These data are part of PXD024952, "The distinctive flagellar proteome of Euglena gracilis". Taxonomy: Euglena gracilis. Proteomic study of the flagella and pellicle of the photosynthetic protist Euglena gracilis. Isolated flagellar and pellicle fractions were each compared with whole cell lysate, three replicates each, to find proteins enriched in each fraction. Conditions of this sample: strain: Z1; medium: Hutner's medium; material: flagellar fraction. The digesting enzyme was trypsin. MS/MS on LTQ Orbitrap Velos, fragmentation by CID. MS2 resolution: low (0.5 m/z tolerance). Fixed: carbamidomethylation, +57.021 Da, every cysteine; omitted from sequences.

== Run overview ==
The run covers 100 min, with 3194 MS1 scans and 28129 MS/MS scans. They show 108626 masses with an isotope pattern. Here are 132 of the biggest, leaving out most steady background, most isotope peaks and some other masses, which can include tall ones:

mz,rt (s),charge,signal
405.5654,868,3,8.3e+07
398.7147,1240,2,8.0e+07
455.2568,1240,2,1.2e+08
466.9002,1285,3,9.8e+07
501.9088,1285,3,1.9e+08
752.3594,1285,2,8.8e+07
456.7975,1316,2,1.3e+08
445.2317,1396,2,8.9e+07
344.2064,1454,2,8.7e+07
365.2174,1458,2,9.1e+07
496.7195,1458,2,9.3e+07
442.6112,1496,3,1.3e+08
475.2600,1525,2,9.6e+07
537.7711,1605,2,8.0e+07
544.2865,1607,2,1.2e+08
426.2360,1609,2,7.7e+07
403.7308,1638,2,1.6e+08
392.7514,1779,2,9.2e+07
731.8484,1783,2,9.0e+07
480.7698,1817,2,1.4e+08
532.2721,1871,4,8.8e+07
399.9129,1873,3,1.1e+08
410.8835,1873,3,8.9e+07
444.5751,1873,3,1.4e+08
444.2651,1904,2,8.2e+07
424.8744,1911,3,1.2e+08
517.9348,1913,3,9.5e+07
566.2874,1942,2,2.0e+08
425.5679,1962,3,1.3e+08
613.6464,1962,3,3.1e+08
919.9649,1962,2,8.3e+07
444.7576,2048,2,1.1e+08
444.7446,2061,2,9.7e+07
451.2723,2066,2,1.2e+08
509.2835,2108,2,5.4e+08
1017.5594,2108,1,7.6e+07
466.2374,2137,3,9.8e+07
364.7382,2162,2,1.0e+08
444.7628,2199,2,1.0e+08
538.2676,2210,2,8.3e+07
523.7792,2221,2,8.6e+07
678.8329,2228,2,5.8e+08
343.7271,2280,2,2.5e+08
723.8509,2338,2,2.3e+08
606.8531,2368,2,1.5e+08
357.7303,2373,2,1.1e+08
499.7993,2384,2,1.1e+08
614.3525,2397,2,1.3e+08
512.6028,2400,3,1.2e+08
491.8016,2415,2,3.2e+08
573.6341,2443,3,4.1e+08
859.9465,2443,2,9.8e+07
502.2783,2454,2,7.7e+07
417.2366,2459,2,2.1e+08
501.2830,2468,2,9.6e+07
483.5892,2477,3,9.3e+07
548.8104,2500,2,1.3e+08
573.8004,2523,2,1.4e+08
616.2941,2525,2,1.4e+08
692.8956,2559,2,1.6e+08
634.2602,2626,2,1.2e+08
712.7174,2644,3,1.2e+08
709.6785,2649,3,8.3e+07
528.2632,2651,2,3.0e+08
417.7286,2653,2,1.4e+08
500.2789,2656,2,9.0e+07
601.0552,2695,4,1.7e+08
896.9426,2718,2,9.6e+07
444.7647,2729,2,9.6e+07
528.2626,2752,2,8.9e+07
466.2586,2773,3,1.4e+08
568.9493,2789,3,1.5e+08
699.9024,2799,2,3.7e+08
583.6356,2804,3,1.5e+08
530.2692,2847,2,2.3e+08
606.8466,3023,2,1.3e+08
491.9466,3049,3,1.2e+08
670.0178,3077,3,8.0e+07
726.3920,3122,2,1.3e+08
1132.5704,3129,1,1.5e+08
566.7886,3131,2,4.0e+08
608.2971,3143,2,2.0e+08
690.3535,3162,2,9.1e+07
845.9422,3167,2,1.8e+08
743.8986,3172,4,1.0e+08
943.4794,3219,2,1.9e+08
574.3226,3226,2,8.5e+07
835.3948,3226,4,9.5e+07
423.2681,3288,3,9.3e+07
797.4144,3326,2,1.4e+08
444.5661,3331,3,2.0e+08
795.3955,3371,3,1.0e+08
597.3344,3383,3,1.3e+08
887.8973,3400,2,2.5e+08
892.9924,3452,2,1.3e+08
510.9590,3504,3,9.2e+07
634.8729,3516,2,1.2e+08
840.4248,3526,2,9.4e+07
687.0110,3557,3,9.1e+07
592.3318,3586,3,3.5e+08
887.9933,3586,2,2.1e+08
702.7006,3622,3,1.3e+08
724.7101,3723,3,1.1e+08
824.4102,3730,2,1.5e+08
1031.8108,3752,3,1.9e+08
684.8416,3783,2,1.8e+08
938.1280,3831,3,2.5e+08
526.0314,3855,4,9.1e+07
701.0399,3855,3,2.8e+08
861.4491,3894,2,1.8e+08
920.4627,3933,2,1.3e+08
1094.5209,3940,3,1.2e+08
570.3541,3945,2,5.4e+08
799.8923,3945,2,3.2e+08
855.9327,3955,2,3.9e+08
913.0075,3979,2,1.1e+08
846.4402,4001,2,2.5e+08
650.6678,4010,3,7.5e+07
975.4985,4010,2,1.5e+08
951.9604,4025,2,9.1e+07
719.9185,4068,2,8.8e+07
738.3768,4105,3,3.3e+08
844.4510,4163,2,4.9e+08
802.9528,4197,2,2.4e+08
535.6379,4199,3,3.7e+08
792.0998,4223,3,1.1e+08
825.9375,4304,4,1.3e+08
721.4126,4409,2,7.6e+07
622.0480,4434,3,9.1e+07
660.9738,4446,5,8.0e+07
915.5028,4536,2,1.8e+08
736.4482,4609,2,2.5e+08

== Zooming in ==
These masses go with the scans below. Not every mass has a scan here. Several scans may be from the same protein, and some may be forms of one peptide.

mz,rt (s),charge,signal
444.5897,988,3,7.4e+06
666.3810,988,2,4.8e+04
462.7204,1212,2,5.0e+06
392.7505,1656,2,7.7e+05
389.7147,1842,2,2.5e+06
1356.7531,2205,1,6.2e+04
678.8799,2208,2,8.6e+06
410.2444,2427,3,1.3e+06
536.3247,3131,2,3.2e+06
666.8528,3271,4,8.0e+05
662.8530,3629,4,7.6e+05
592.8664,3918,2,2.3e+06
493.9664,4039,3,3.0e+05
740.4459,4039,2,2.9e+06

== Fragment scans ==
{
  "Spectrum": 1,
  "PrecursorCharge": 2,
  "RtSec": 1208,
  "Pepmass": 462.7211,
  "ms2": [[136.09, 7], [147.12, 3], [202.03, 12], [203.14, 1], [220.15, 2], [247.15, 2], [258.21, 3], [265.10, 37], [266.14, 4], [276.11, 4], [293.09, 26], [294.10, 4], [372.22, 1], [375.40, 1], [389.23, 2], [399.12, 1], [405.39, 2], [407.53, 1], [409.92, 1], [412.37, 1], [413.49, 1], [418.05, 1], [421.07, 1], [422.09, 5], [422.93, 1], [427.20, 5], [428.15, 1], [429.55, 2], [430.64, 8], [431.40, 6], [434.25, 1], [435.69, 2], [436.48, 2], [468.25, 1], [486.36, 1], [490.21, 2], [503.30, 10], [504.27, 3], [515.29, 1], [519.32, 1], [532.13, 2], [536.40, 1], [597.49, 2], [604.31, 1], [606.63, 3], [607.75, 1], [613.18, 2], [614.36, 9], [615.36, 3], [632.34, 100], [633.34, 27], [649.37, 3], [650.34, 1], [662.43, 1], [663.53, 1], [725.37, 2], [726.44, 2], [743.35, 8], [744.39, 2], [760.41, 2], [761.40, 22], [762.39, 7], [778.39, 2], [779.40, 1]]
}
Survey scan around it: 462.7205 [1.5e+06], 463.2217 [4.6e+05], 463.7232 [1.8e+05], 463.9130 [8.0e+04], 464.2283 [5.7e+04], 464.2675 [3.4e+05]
Assignment: YEEEINK
Estimated confidence: tentative, 60%
Other possibilities: nothing close
Peak assignments:
| m/z | ion |
|---|---|
| 147.12 | y1 |
| 503.30 | y4 |
| 632.34 | y5 |
| 761.40 | y6 |
| 293.09 | b2 |
| 422.09 | b3 |
| 778.39 | b6 |
| 614.36 | y5-H2O |
| 743.35 | y6-H2O |
| 265.10 | a2 |
| 422.93 | b3+i |
| 504.27 | y4+i |
| 633.34 | y5+i |
| 762.39 | y6+i |
| 779.40 | b6+i |

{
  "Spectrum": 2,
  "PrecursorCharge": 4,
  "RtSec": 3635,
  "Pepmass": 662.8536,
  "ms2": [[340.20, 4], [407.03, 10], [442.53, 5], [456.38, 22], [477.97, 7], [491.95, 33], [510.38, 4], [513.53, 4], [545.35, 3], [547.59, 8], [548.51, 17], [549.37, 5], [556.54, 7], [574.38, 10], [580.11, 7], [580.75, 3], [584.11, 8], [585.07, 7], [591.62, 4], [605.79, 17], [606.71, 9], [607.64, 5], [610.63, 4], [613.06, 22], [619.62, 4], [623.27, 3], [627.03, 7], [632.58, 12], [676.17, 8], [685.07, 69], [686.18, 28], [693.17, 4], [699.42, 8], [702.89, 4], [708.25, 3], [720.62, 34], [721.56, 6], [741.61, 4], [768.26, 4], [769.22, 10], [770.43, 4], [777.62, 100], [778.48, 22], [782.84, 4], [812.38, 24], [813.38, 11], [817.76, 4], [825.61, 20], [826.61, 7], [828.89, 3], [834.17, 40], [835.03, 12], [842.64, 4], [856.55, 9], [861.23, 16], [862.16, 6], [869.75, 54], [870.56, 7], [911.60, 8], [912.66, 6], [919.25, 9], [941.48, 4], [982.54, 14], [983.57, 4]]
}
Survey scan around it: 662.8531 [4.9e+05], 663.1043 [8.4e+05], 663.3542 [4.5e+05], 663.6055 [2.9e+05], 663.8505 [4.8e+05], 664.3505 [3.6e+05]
Assignment: NPKPFDIVAINAGSMSPEQAAHLLK
Estimated confidence: confident, 99%
Other possibilities: nothing close
Source protein: Glyceraldehyde-3-phosphate dehydrogenase (A0A0S3IUP6, Euglena gracilis)
Peak assignments:
| m/z | ion |
|---|---|
| 510.38 | y4 |
| 547.59 | y10^2 |
| 685.07 | y13^2 |
| 720.62 | y14^2 |
| 777.62 | y15^2 |
| 834.17 | y16^2 |
| 869.75 | y17^2 |
| 919.25 | y18^2 |
| 340.20 | b3 |
| 699.42 | b6 |
| 812.38 | b7 |
| 407.03 | b7^2 |
| 911.60 | b8 |
| 456.38 | b8^2 |
| 982.54 | b9 |
| 491.95 | b9^2 |
| 548.51 | b10^2 |
| 605.79 | b11^2 |
| 613.06 | y11^2 or y18^3 |
| 813.38 | b7+i |
| 912.66 | b8+i |
| 983.57 | b9+i |

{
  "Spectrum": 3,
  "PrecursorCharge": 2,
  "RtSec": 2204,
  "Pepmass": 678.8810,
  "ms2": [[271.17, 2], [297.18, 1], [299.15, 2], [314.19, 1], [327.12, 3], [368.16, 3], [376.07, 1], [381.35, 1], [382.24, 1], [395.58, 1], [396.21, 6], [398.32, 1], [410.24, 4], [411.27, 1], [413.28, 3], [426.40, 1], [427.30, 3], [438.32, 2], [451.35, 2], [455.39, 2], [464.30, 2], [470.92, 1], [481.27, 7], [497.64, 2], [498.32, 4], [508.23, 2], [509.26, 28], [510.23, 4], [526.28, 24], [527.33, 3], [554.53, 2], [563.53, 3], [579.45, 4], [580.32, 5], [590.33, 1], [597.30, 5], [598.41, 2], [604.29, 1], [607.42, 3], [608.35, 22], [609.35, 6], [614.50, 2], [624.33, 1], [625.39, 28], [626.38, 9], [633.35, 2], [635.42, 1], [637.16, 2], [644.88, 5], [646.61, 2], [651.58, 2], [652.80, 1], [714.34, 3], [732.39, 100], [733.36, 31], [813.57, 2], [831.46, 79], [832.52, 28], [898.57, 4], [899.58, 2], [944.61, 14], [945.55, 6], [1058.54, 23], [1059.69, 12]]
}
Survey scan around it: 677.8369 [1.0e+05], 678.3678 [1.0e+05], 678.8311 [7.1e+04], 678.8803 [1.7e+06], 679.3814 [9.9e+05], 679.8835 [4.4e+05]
Assignment: AGAVNIVPTSTGAAK
Estimated confidence: confident, 99%
Other possibilities: nothing close
Source protein: Glyceraldehyde-3-phosphate dehydrogenase (A0A0S3IUP6, Euglena gracilis)
Peak assignments:
| m/z | ion |
|---|---|
| 732.39 | y8 |
| 831.46 | y9 |
| 944.61 | y10 |
| 1058.54 | y11 |
| 579.45 | y12^2 |
| 299.15 | b4 |
| 413.28 | b5 |
| 526.28 | b6 |
| 625.39 | b7 |
| 714.34 | y8-H2O |
| 396.21 | b5-NH3 |
| 509.26 | b6-NH3 |
| 607.42 | b7-H2O |
| 608.35 | b7-NH3 |
| 498.32 | a6 |
| 510.23 | b6-NH3+i |
| 527.33 | b6+i |
| 609.35 | b7-NH3+i |
| 626.38 | b7+i |
| 733.36 | y8+i |
| 832.52 | y9+i |
| 945.55 | y10+i |
| 1059.69 | y11+i |

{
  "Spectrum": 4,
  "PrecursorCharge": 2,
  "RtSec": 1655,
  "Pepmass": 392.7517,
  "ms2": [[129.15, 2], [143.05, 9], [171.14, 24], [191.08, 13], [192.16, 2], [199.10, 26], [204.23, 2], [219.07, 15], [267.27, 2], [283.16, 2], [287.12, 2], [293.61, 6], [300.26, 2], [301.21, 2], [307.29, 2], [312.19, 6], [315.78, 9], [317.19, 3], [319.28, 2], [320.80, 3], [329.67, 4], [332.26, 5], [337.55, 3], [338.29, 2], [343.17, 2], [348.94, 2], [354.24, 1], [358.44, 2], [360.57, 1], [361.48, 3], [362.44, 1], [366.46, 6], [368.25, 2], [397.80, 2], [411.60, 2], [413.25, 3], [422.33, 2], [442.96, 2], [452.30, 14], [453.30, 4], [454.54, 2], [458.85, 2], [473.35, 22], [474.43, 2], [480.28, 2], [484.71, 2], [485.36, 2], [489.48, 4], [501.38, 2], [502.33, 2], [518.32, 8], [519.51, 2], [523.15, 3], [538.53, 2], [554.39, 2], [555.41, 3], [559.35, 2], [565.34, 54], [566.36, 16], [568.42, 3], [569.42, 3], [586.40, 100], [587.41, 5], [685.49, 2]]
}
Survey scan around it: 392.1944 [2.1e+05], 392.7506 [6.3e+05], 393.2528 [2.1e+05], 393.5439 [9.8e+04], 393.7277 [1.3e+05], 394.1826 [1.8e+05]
Assignment: VVITAPGK
Estimated confidence: confident, 98%
Other possibilities: nothing close
Source protein: Glyceraldehyde-3-phosphate dehydrogenase (A0A0S3IUP6, Euglena gracilis)
Peak assignments:
| m/z | ion |
|---|---|
| 301.21 | y3 |
| 473.35 | y5 |
| 586.40 | y6 |
| 685.49 | y7 |
| 199.10 | b2 |
| 312.19 | b3 |
| 413.25 | b4 |
| 283.16 | y3-H2O |
| 171.14 | a2 |
| 474.43 | y5+i |
| 587.41 | y6+i |

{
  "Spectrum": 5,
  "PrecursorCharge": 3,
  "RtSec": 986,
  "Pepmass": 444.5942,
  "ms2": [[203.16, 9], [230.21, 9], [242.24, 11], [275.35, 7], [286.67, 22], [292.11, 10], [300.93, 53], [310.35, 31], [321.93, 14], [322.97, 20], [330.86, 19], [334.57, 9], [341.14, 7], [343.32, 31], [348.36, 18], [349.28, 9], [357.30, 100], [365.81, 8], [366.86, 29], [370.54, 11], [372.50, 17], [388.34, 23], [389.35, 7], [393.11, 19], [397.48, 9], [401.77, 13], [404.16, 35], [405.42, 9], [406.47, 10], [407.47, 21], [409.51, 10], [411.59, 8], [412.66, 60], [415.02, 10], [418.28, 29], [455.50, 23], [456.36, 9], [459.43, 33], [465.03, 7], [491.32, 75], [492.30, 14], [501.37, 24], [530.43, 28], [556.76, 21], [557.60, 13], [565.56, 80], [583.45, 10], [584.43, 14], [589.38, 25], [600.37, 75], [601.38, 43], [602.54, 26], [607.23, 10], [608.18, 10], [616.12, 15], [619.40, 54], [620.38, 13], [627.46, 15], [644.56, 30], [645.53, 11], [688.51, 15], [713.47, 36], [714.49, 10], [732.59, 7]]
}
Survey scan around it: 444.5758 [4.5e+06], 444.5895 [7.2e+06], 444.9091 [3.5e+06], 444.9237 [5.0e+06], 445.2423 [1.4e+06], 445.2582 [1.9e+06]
Assignment: TTKEEVNAALKK
Estimated confidence: fairly confident, 90%
Other possibilities: nothing close
Source protein: Glyceraldehyde-3-phosphate dehydrogenase (A0A0S3IUP6, Euglena gracilis)
Peak assignments:
| m/z | ion |
|---|---|
| 275.35 | y2 |
| 388.34 | y3 |
| 459.43 | y4 |
| 530.43 | y5 |
| 644.56 | y6 |
| 322.97 | y6^2 |
| 372.50 | y7^2 |
| 501.37 | y9^2 |
| 565.56 | y10^2 |
| 616.12 | y11^2 |
| 203.16 | b2 |
| 589.38 | b5 |
| 688.51 | b6 |
| 401.77 | b7^2 |
| 389.35 | y3+i |
| 645.53 | y6+i |

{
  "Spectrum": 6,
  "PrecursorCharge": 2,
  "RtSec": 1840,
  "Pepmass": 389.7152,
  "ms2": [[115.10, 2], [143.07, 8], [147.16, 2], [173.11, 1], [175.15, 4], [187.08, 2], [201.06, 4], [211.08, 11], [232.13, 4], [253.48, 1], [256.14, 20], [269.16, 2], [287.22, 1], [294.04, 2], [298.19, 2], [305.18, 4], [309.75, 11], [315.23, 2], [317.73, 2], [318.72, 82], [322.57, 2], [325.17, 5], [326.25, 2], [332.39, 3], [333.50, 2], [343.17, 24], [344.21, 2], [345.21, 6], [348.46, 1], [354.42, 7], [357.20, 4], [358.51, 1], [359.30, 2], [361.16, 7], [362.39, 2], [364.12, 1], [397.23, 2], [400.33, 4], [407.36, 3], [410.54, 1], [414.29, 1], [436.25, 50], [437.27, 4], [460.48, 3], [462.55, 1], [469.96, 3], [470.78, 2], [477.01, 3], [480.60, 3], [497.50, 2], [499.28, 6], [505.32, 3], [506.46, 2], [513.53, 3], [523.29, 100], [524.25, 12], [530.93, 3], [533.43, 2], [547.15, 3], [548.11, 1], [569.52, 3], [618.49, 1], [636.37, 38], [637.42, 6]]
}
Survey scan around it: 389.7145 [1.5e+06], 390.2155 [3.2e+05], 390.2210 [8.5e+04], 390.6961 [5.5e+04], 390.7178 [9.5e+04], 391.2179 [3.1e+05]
Assignment: AAISGFGR
Estimated confidence: confident, 99%
Other possibilities: nothing close
Source protein: Glyceraldehyde-3-phosphate dehydrogenase (A0A0S3IUP6, Euglena gracilis)
Peak assignments:
| m/z | ion |
|---|---|
| 175.15 | y1 |
| 232.13 | y2 |
| 436.25 | y4 |
| 523.29 | y5 |
| 636.37 | y6 |
| 318.72 | y6^2 |
| 143.07 | b2 |
| 256.14 | b3 |
| 343.17 | b4 |
| 400.33 | b5 |
| 361.16 | y3-H2O |
| 505.32 | y5-H2O |
| 309.75 | y6-H2O^2 |
| 325.17 | b4-H2O |
| 437.27 | y4+i |
| 524.25 | y5+i |
| 637.42 | y6+i |

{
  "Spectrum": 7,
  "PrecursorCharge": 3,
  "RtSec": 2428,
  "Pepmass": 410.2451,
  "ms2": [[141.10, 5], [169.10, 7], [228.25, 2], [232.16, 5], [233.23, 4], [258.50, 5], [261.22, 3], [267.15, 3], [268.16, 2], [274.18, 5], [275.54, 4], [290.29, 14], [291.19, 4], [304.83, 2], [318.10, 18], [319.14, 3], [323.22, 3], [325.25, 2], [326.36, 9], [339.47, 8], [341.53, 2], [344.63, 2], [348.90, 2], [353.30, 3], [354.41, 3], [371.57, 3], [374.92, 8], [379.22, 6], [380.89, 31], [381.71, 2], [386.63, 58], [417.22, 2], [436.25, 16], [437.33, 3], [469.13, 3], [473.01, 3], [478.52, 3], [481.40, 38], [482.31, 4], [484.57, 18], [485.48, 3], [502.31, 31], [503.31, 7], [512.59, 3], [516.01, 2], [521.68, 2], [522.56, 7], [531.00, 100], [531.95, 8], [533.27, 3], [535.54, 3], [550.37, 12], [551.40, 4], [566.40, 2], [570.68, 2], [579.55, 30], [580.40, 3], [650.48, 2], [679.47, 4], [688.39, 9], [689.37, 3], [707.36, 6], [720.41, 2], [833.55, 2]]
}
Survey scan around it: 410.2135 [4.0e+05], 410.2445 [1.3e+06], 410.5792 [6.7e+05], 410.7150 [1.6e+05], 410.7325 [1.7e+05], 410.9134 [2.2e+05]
Assignment: APVKIGINGFGR
Estimated confidence: confident, 99%
Other possibilities: nothing close
Source protein: Glyceraldehyde-3-phosphate dehydrogenase (gapC, Q43311, Euglena gracilis)
Peak assignments:
| m/z | ion |
|---|---|
| 232.16 | y2 |
| 436.25 | y4 |
| 550.37 | y5 |
| 720.41 | y7 |
| 481.40 | y9^2 |
| 531.00 | y10^2 |
| 579.55 | y11^2 |
| 386.63 | y11^3 |
| 169.10 | b2 |
| 566.40 | b6 |
| 679.47 | b7 |
| 533.27 | y5-NH3 |
| 141.10 | a2 |
| 437.33 | y4+i |
| 551.40 | y5+i |

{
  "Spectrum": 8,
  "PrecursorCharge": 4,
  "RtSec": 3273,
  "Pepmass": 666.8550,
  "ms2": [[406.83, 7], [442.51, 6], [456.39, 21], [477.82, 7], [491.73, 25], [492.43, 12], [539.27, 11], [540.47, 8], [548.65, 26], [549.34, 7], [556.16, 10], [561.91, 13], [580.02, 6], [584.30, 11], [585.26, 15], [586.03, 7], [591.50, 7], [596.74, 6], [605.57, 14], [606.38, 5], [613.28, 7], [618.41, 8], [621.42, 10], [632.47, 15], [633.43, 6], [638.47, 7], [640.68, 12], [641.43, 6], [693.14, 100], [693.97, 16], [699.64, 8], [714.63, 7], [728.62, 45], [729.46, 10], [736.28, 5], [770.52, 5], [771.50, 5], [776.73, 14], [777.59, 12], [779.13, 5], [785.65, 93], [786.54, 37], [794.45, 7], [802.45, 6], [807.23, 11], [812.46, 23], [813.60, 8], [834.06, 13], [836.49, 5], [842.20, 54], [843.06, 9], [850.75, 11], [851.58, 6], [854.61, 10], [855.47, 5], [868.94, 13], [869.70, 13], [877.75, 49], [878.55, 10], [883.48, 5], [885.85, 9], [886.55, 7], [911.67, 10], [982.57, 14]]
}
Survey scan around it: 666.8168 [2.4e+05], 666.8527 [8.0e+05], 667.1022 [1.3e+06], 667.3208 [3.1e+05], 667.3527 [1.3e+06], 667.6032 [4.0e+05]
Against scan 2, this peptide measures about 16.01 Da heavier. Shared peaks include that scan's b7, b8, b9, b9^2, b10^2 and b11^2. Shifted by that mass, divided by the ion's charge: scan 2's y13^2 to 693.14, y14^2 to 728.62, y15^2 to 785.65, y16^2 to 842.20, y17^2 to 877.75.
Assignment: NPKPFDIVAINAGSM(ox)SPEQAAHLLK
Estimated confidence: confident, 99%
Other possibilities: nothing close
Source protein: Glyceraldehyde-3-phosphate dehydrogenase (A0A0S3IUP6, Euglena gracilis)
Peak assignments:
| m/z | ion |
|---|---|
| 693.14 | y13^2 |
| 728.62 | y14^2 |
| 785.65 | y15^2 |
| 842.20 | y16^2 |
| 561.91 | y16^3 |
| 877.75 | y17^2 |
| 584.30 | b5 |
| 812.46 | b7 |
| 911.67 | b8 |
| 982.57 | b9 |
| 491.73 | b9^2 |
| 548.65 | b10^2 |
| 605.57 | b11^2 |
| 794.45 | b7-H2O |
| 456.39 | b8^2 or y13-H2O^3 |
| 813.60 | b7+i |

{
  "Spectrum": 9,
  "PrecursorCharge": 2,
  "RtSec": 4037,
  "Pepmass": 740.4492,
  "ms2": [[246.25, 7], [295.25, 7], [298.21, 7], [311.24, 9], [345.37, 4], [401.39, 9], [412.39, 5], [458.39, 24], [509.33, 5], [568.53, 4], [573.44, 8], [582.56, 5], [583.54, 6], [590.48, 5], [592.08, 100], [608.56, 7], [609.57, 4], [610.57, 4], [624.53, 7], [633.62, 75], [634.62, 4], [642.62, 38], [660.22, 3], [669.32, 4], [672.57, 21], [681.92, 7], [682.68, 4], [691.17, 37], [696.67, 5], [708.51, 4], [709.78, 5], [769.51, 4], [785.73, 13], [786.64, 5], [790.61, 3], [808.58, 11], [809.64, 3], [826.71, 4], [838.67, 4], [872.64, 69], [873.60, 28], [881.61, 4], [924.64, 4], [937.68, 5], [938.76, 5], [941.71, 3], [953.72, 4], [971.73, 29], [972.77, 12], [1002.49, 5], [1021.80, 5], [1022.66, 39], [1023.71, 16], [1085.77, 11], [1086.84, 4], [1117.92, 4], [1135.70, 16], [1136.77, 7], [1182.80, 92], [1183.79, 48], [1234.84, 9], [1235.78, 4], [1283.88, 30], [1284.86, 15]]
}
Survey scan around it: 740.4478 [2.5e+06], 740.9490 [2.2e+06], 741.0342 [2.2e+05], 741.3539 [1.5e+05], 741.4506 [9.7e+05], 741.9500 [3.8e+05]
Assignment: VPTPNVSIVDLVVK
Estimated confidence: confident, 99%
Other possibilities: nothing close
Source protein: Glyceraldehyde-3-phosphate dehydrogenase (A0A0S3IUP6, Euglena gracilis)
Peak assignments:
| m/z | ion |
|---|---|
| 246.25 | y2 |
| 345.37 | y3 |
| 458.39 | y4 |
| 573.44 | y5 |
| 672.57 | y6 |
| 785.73 | y7 |
| 872.64 | y8 |
| 971.73 | y9 |
| 1085.77 | y10 |
| 1182.80 | y11 |
| 592.08 | y11^2 |
| 1283.88 | y12 |
| 642.62 | y12^2 |
| 691.17 | y13^2 |
| 298.21 | b3 |
| 509.33 | b5 |
| 608.56 | b6 |
| 808.58 | b8 |
| 1022.66 | b10 |
| 1135.70 | b11 |
| 1234.84 | b12 |
| 953.72 | y9-H2O |
| 633.62 | y12-H2O^2 |
| 590.48 | b6-H2O |
| 790.61 | b8-H2O |
| 786.64 | y7+i |
| 809.64 | b8+i |
| 873.60 | y8+i |
| 972.77 | y9+i |
| 1023.71 | b10+i |
| 1086.84 | y10+i |
| 1136.77 | b11+i |
| 1183.79 | y11+i |
| 1235.78 | b12+i |
| 1284.86 | y12+i |

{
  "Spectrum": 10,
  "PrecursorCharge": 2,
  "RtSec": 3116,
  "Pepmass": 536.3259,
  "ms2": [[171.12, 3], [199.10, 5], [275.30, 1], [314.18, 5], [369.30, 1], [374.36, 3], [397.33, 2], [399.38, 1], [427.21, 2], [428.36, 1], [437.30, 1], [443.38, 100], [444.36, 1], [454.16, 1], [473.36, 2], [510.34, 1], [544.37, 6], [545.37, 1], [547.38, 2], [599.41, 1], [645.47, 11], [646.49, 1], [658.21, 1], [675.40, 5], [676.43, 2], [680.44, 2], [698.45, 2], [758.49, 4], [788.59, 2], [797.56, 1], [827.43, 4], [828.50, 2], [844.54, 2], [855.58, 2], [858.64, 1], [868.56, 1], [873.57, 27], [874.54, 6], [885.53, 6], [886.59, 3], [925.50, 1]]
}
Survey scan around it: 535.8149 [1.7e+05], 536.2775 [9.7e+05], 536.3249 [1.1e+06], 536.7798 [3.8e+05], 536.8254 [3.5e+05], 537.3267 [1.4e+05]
Assignment: VVDLTAVVAGK
Estimated confidence: confident, 99%
Other possibilities: nothing close
Source protein: Glyceraldehyde-3-phosphate dehydrogenase (A0A0S3IUP6, Euglena gracilis)
Peak assignments:
| m/z | ion |
|---|---|
| 374.36 | y4 |
| 473.36 | y5 |
| 544.37 | y6 |
| 645.47 | y7 |
| 758.49 | y8 |
| 873.57 | y9 |
| 199.10 | b2 |
| 314.18 | b3 |
| 680.44 | b7-H2O |
| 171.12 | a2 |
| 545.37 | y6+i |
| 646.49 | y7+i |
| 874.54 | y9+i |

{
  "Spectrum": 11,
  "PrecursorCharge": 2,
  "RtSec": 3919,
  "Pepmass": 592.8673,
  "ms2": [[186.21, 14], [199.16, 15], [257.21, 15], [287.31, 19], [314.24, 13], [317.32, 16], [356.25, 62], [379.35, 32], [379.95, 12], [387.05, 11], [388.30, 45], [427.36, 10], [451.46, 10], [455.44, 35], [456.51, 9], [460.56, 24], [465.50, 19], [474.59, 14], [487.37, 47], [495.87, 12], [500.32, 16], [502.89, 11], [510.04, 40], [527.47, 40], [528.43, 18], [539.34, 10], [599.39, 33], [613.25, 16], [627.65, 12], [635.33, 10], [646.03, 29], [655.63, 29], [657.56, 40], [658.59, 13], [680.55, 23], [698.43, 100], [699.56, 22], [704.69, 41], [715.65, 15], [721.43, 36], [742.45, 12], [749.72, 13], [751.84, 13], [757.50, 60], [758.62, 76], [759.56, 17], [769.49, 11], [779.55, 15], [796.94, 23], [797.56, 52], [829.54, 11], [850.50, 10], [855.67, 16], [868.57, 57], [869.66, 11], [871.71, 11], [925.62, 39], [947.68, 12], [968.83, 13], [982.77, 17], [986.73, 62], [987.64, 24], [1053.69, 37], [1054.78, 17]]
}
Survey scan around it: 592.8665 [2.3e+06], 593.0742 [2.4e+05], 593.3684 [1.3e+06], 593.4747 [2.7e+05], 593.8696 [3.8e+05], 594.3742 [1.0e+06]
Compared with scan 10, the neutral mass is about 113.08 Da heavier. Recurring here: that scan's b2 and b3. Moved by the same mass: scan 10's y4 to 487.37 (y5 here), y6 to 657.56 (y7 here), y7 to 758.62 (y8 here), y8 to 871.71 (y9 here), y9 to 986.73 (y10 here).
Assignment: VVDLTAVVAGKL
Estimated confidence: confident, 99%
Other possibilities: nothing close
Source protein: Glyceraldehyde-3-phosphate dehydrogenase (A0A0S3IUP6, Euglena gracilis)
Peak assignments:
| m/z | ion |
|---|---|
| 317.32 | y3 |
| 388.30 | y4 |
| 487.37 | y5 |
| 657.56 | y7 |
| 758.62 | y8 |
| 379.95 | y8^2 |
| 871.71 | y9 |
| 986.73 | y10 |
| 199.16 | b2 |
| 314.24 | b3 |
| 427.36 | b4 |
| 599.39 | b6 |
| 698.43 | b7 |
| 797.56 | b8 |
| 868.57 | b9 |
| 925.62 | b10 |
| 1053.69 | b11 |
| 527.47 | b11^2 |
| 779.55 | b8-H2O |
| 850.50 | b9-H2O |
| 500.32 | a5 |
| 769.49 | a8 |
| 658.59 | y7+i |
| 699.56 | b7+i |
| 759.56 | y8+i |
| 869.66 | b9+i |
| 987.64 | y10+i |
| 1054.78 | b11+i |

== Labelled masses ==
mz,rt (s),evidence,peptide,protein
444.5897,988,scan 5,TTKEEVNAALKK,Glyceraldehyde-3-phosphate dehydrogenase (A0A0S3IUP6)
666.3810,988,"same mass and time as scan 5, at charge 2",TTKEEVNAALKK,Glyceraldehyde-3-phosphate dehydrogenase (A0A0S3IUP6)
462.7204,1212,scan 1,YEEEINK (uncertain),-
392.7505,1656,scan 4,VVITAPGK,Glyceraldehyde-3-phosphate dehydrogenase (A0A0S3IUP6)
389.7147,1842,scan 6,AAISGFGR,Glyceraldehyde-3-phosphate dehydrogenase (A0A0S3IUP6)
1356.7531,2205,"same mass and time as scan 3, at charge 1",AGAVNIVPTSTGAAK,Glyceraldehyde-3-phosphate dehydrogenase (A0A0S3IUP6)
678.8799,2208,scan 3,AGAVNIVPTSTGAAK,Glyceraldehyde-3-phosphate dehydrogenase (A0A0S3IUP6)
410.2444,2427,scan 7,APVKIGINGFGR,gapC
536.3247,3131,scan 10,VVDLTAVVAGK,Glyceraldehyde-3-phosphate dehydrogenase (A0A0S3IUP6)
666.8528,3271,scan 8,NPKPFDIVAINAGSM(ox)SPEQAAHLLK,Glyceraldehyde-3-phosphate dehydrogenase (A0A0S3IUP6)
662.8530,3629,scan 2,NPKPFDIVAINAGSMSPEQAAHLLK,Glyceraldehyde-3-phosphate dehydrogenase (A0A0S3IUP6)
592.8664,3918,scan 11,VVDLTAVVAGKL,Glyceraldehyde-3-phosphate dehydrogenase (A0A0S3IUP6)
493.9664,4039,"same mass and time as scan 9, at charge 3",VPTPNVSIVDLVVK,Glyceraldehyde-3-phosphate dehydrogenase (A0A0S3IUP6)
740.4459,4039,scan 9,VPTPNVSIVDLVVK,Glyceraldehyde-3-phosphate dehydrogenase (A0A0S3IUP6)

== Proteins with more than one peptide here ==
- Scans 2, 3, 4, 5, 6, 8, 9, 10 and 11: 8 peptides of Glyceraldehyde-3-phosphate dehydrogenase (A0A0S3IUP6, Euglena gracilis). These scans cover residues 129-136, 149-173, 244-251, 326-340, 360-373, 378-389 and 449-460 of its 460 residues.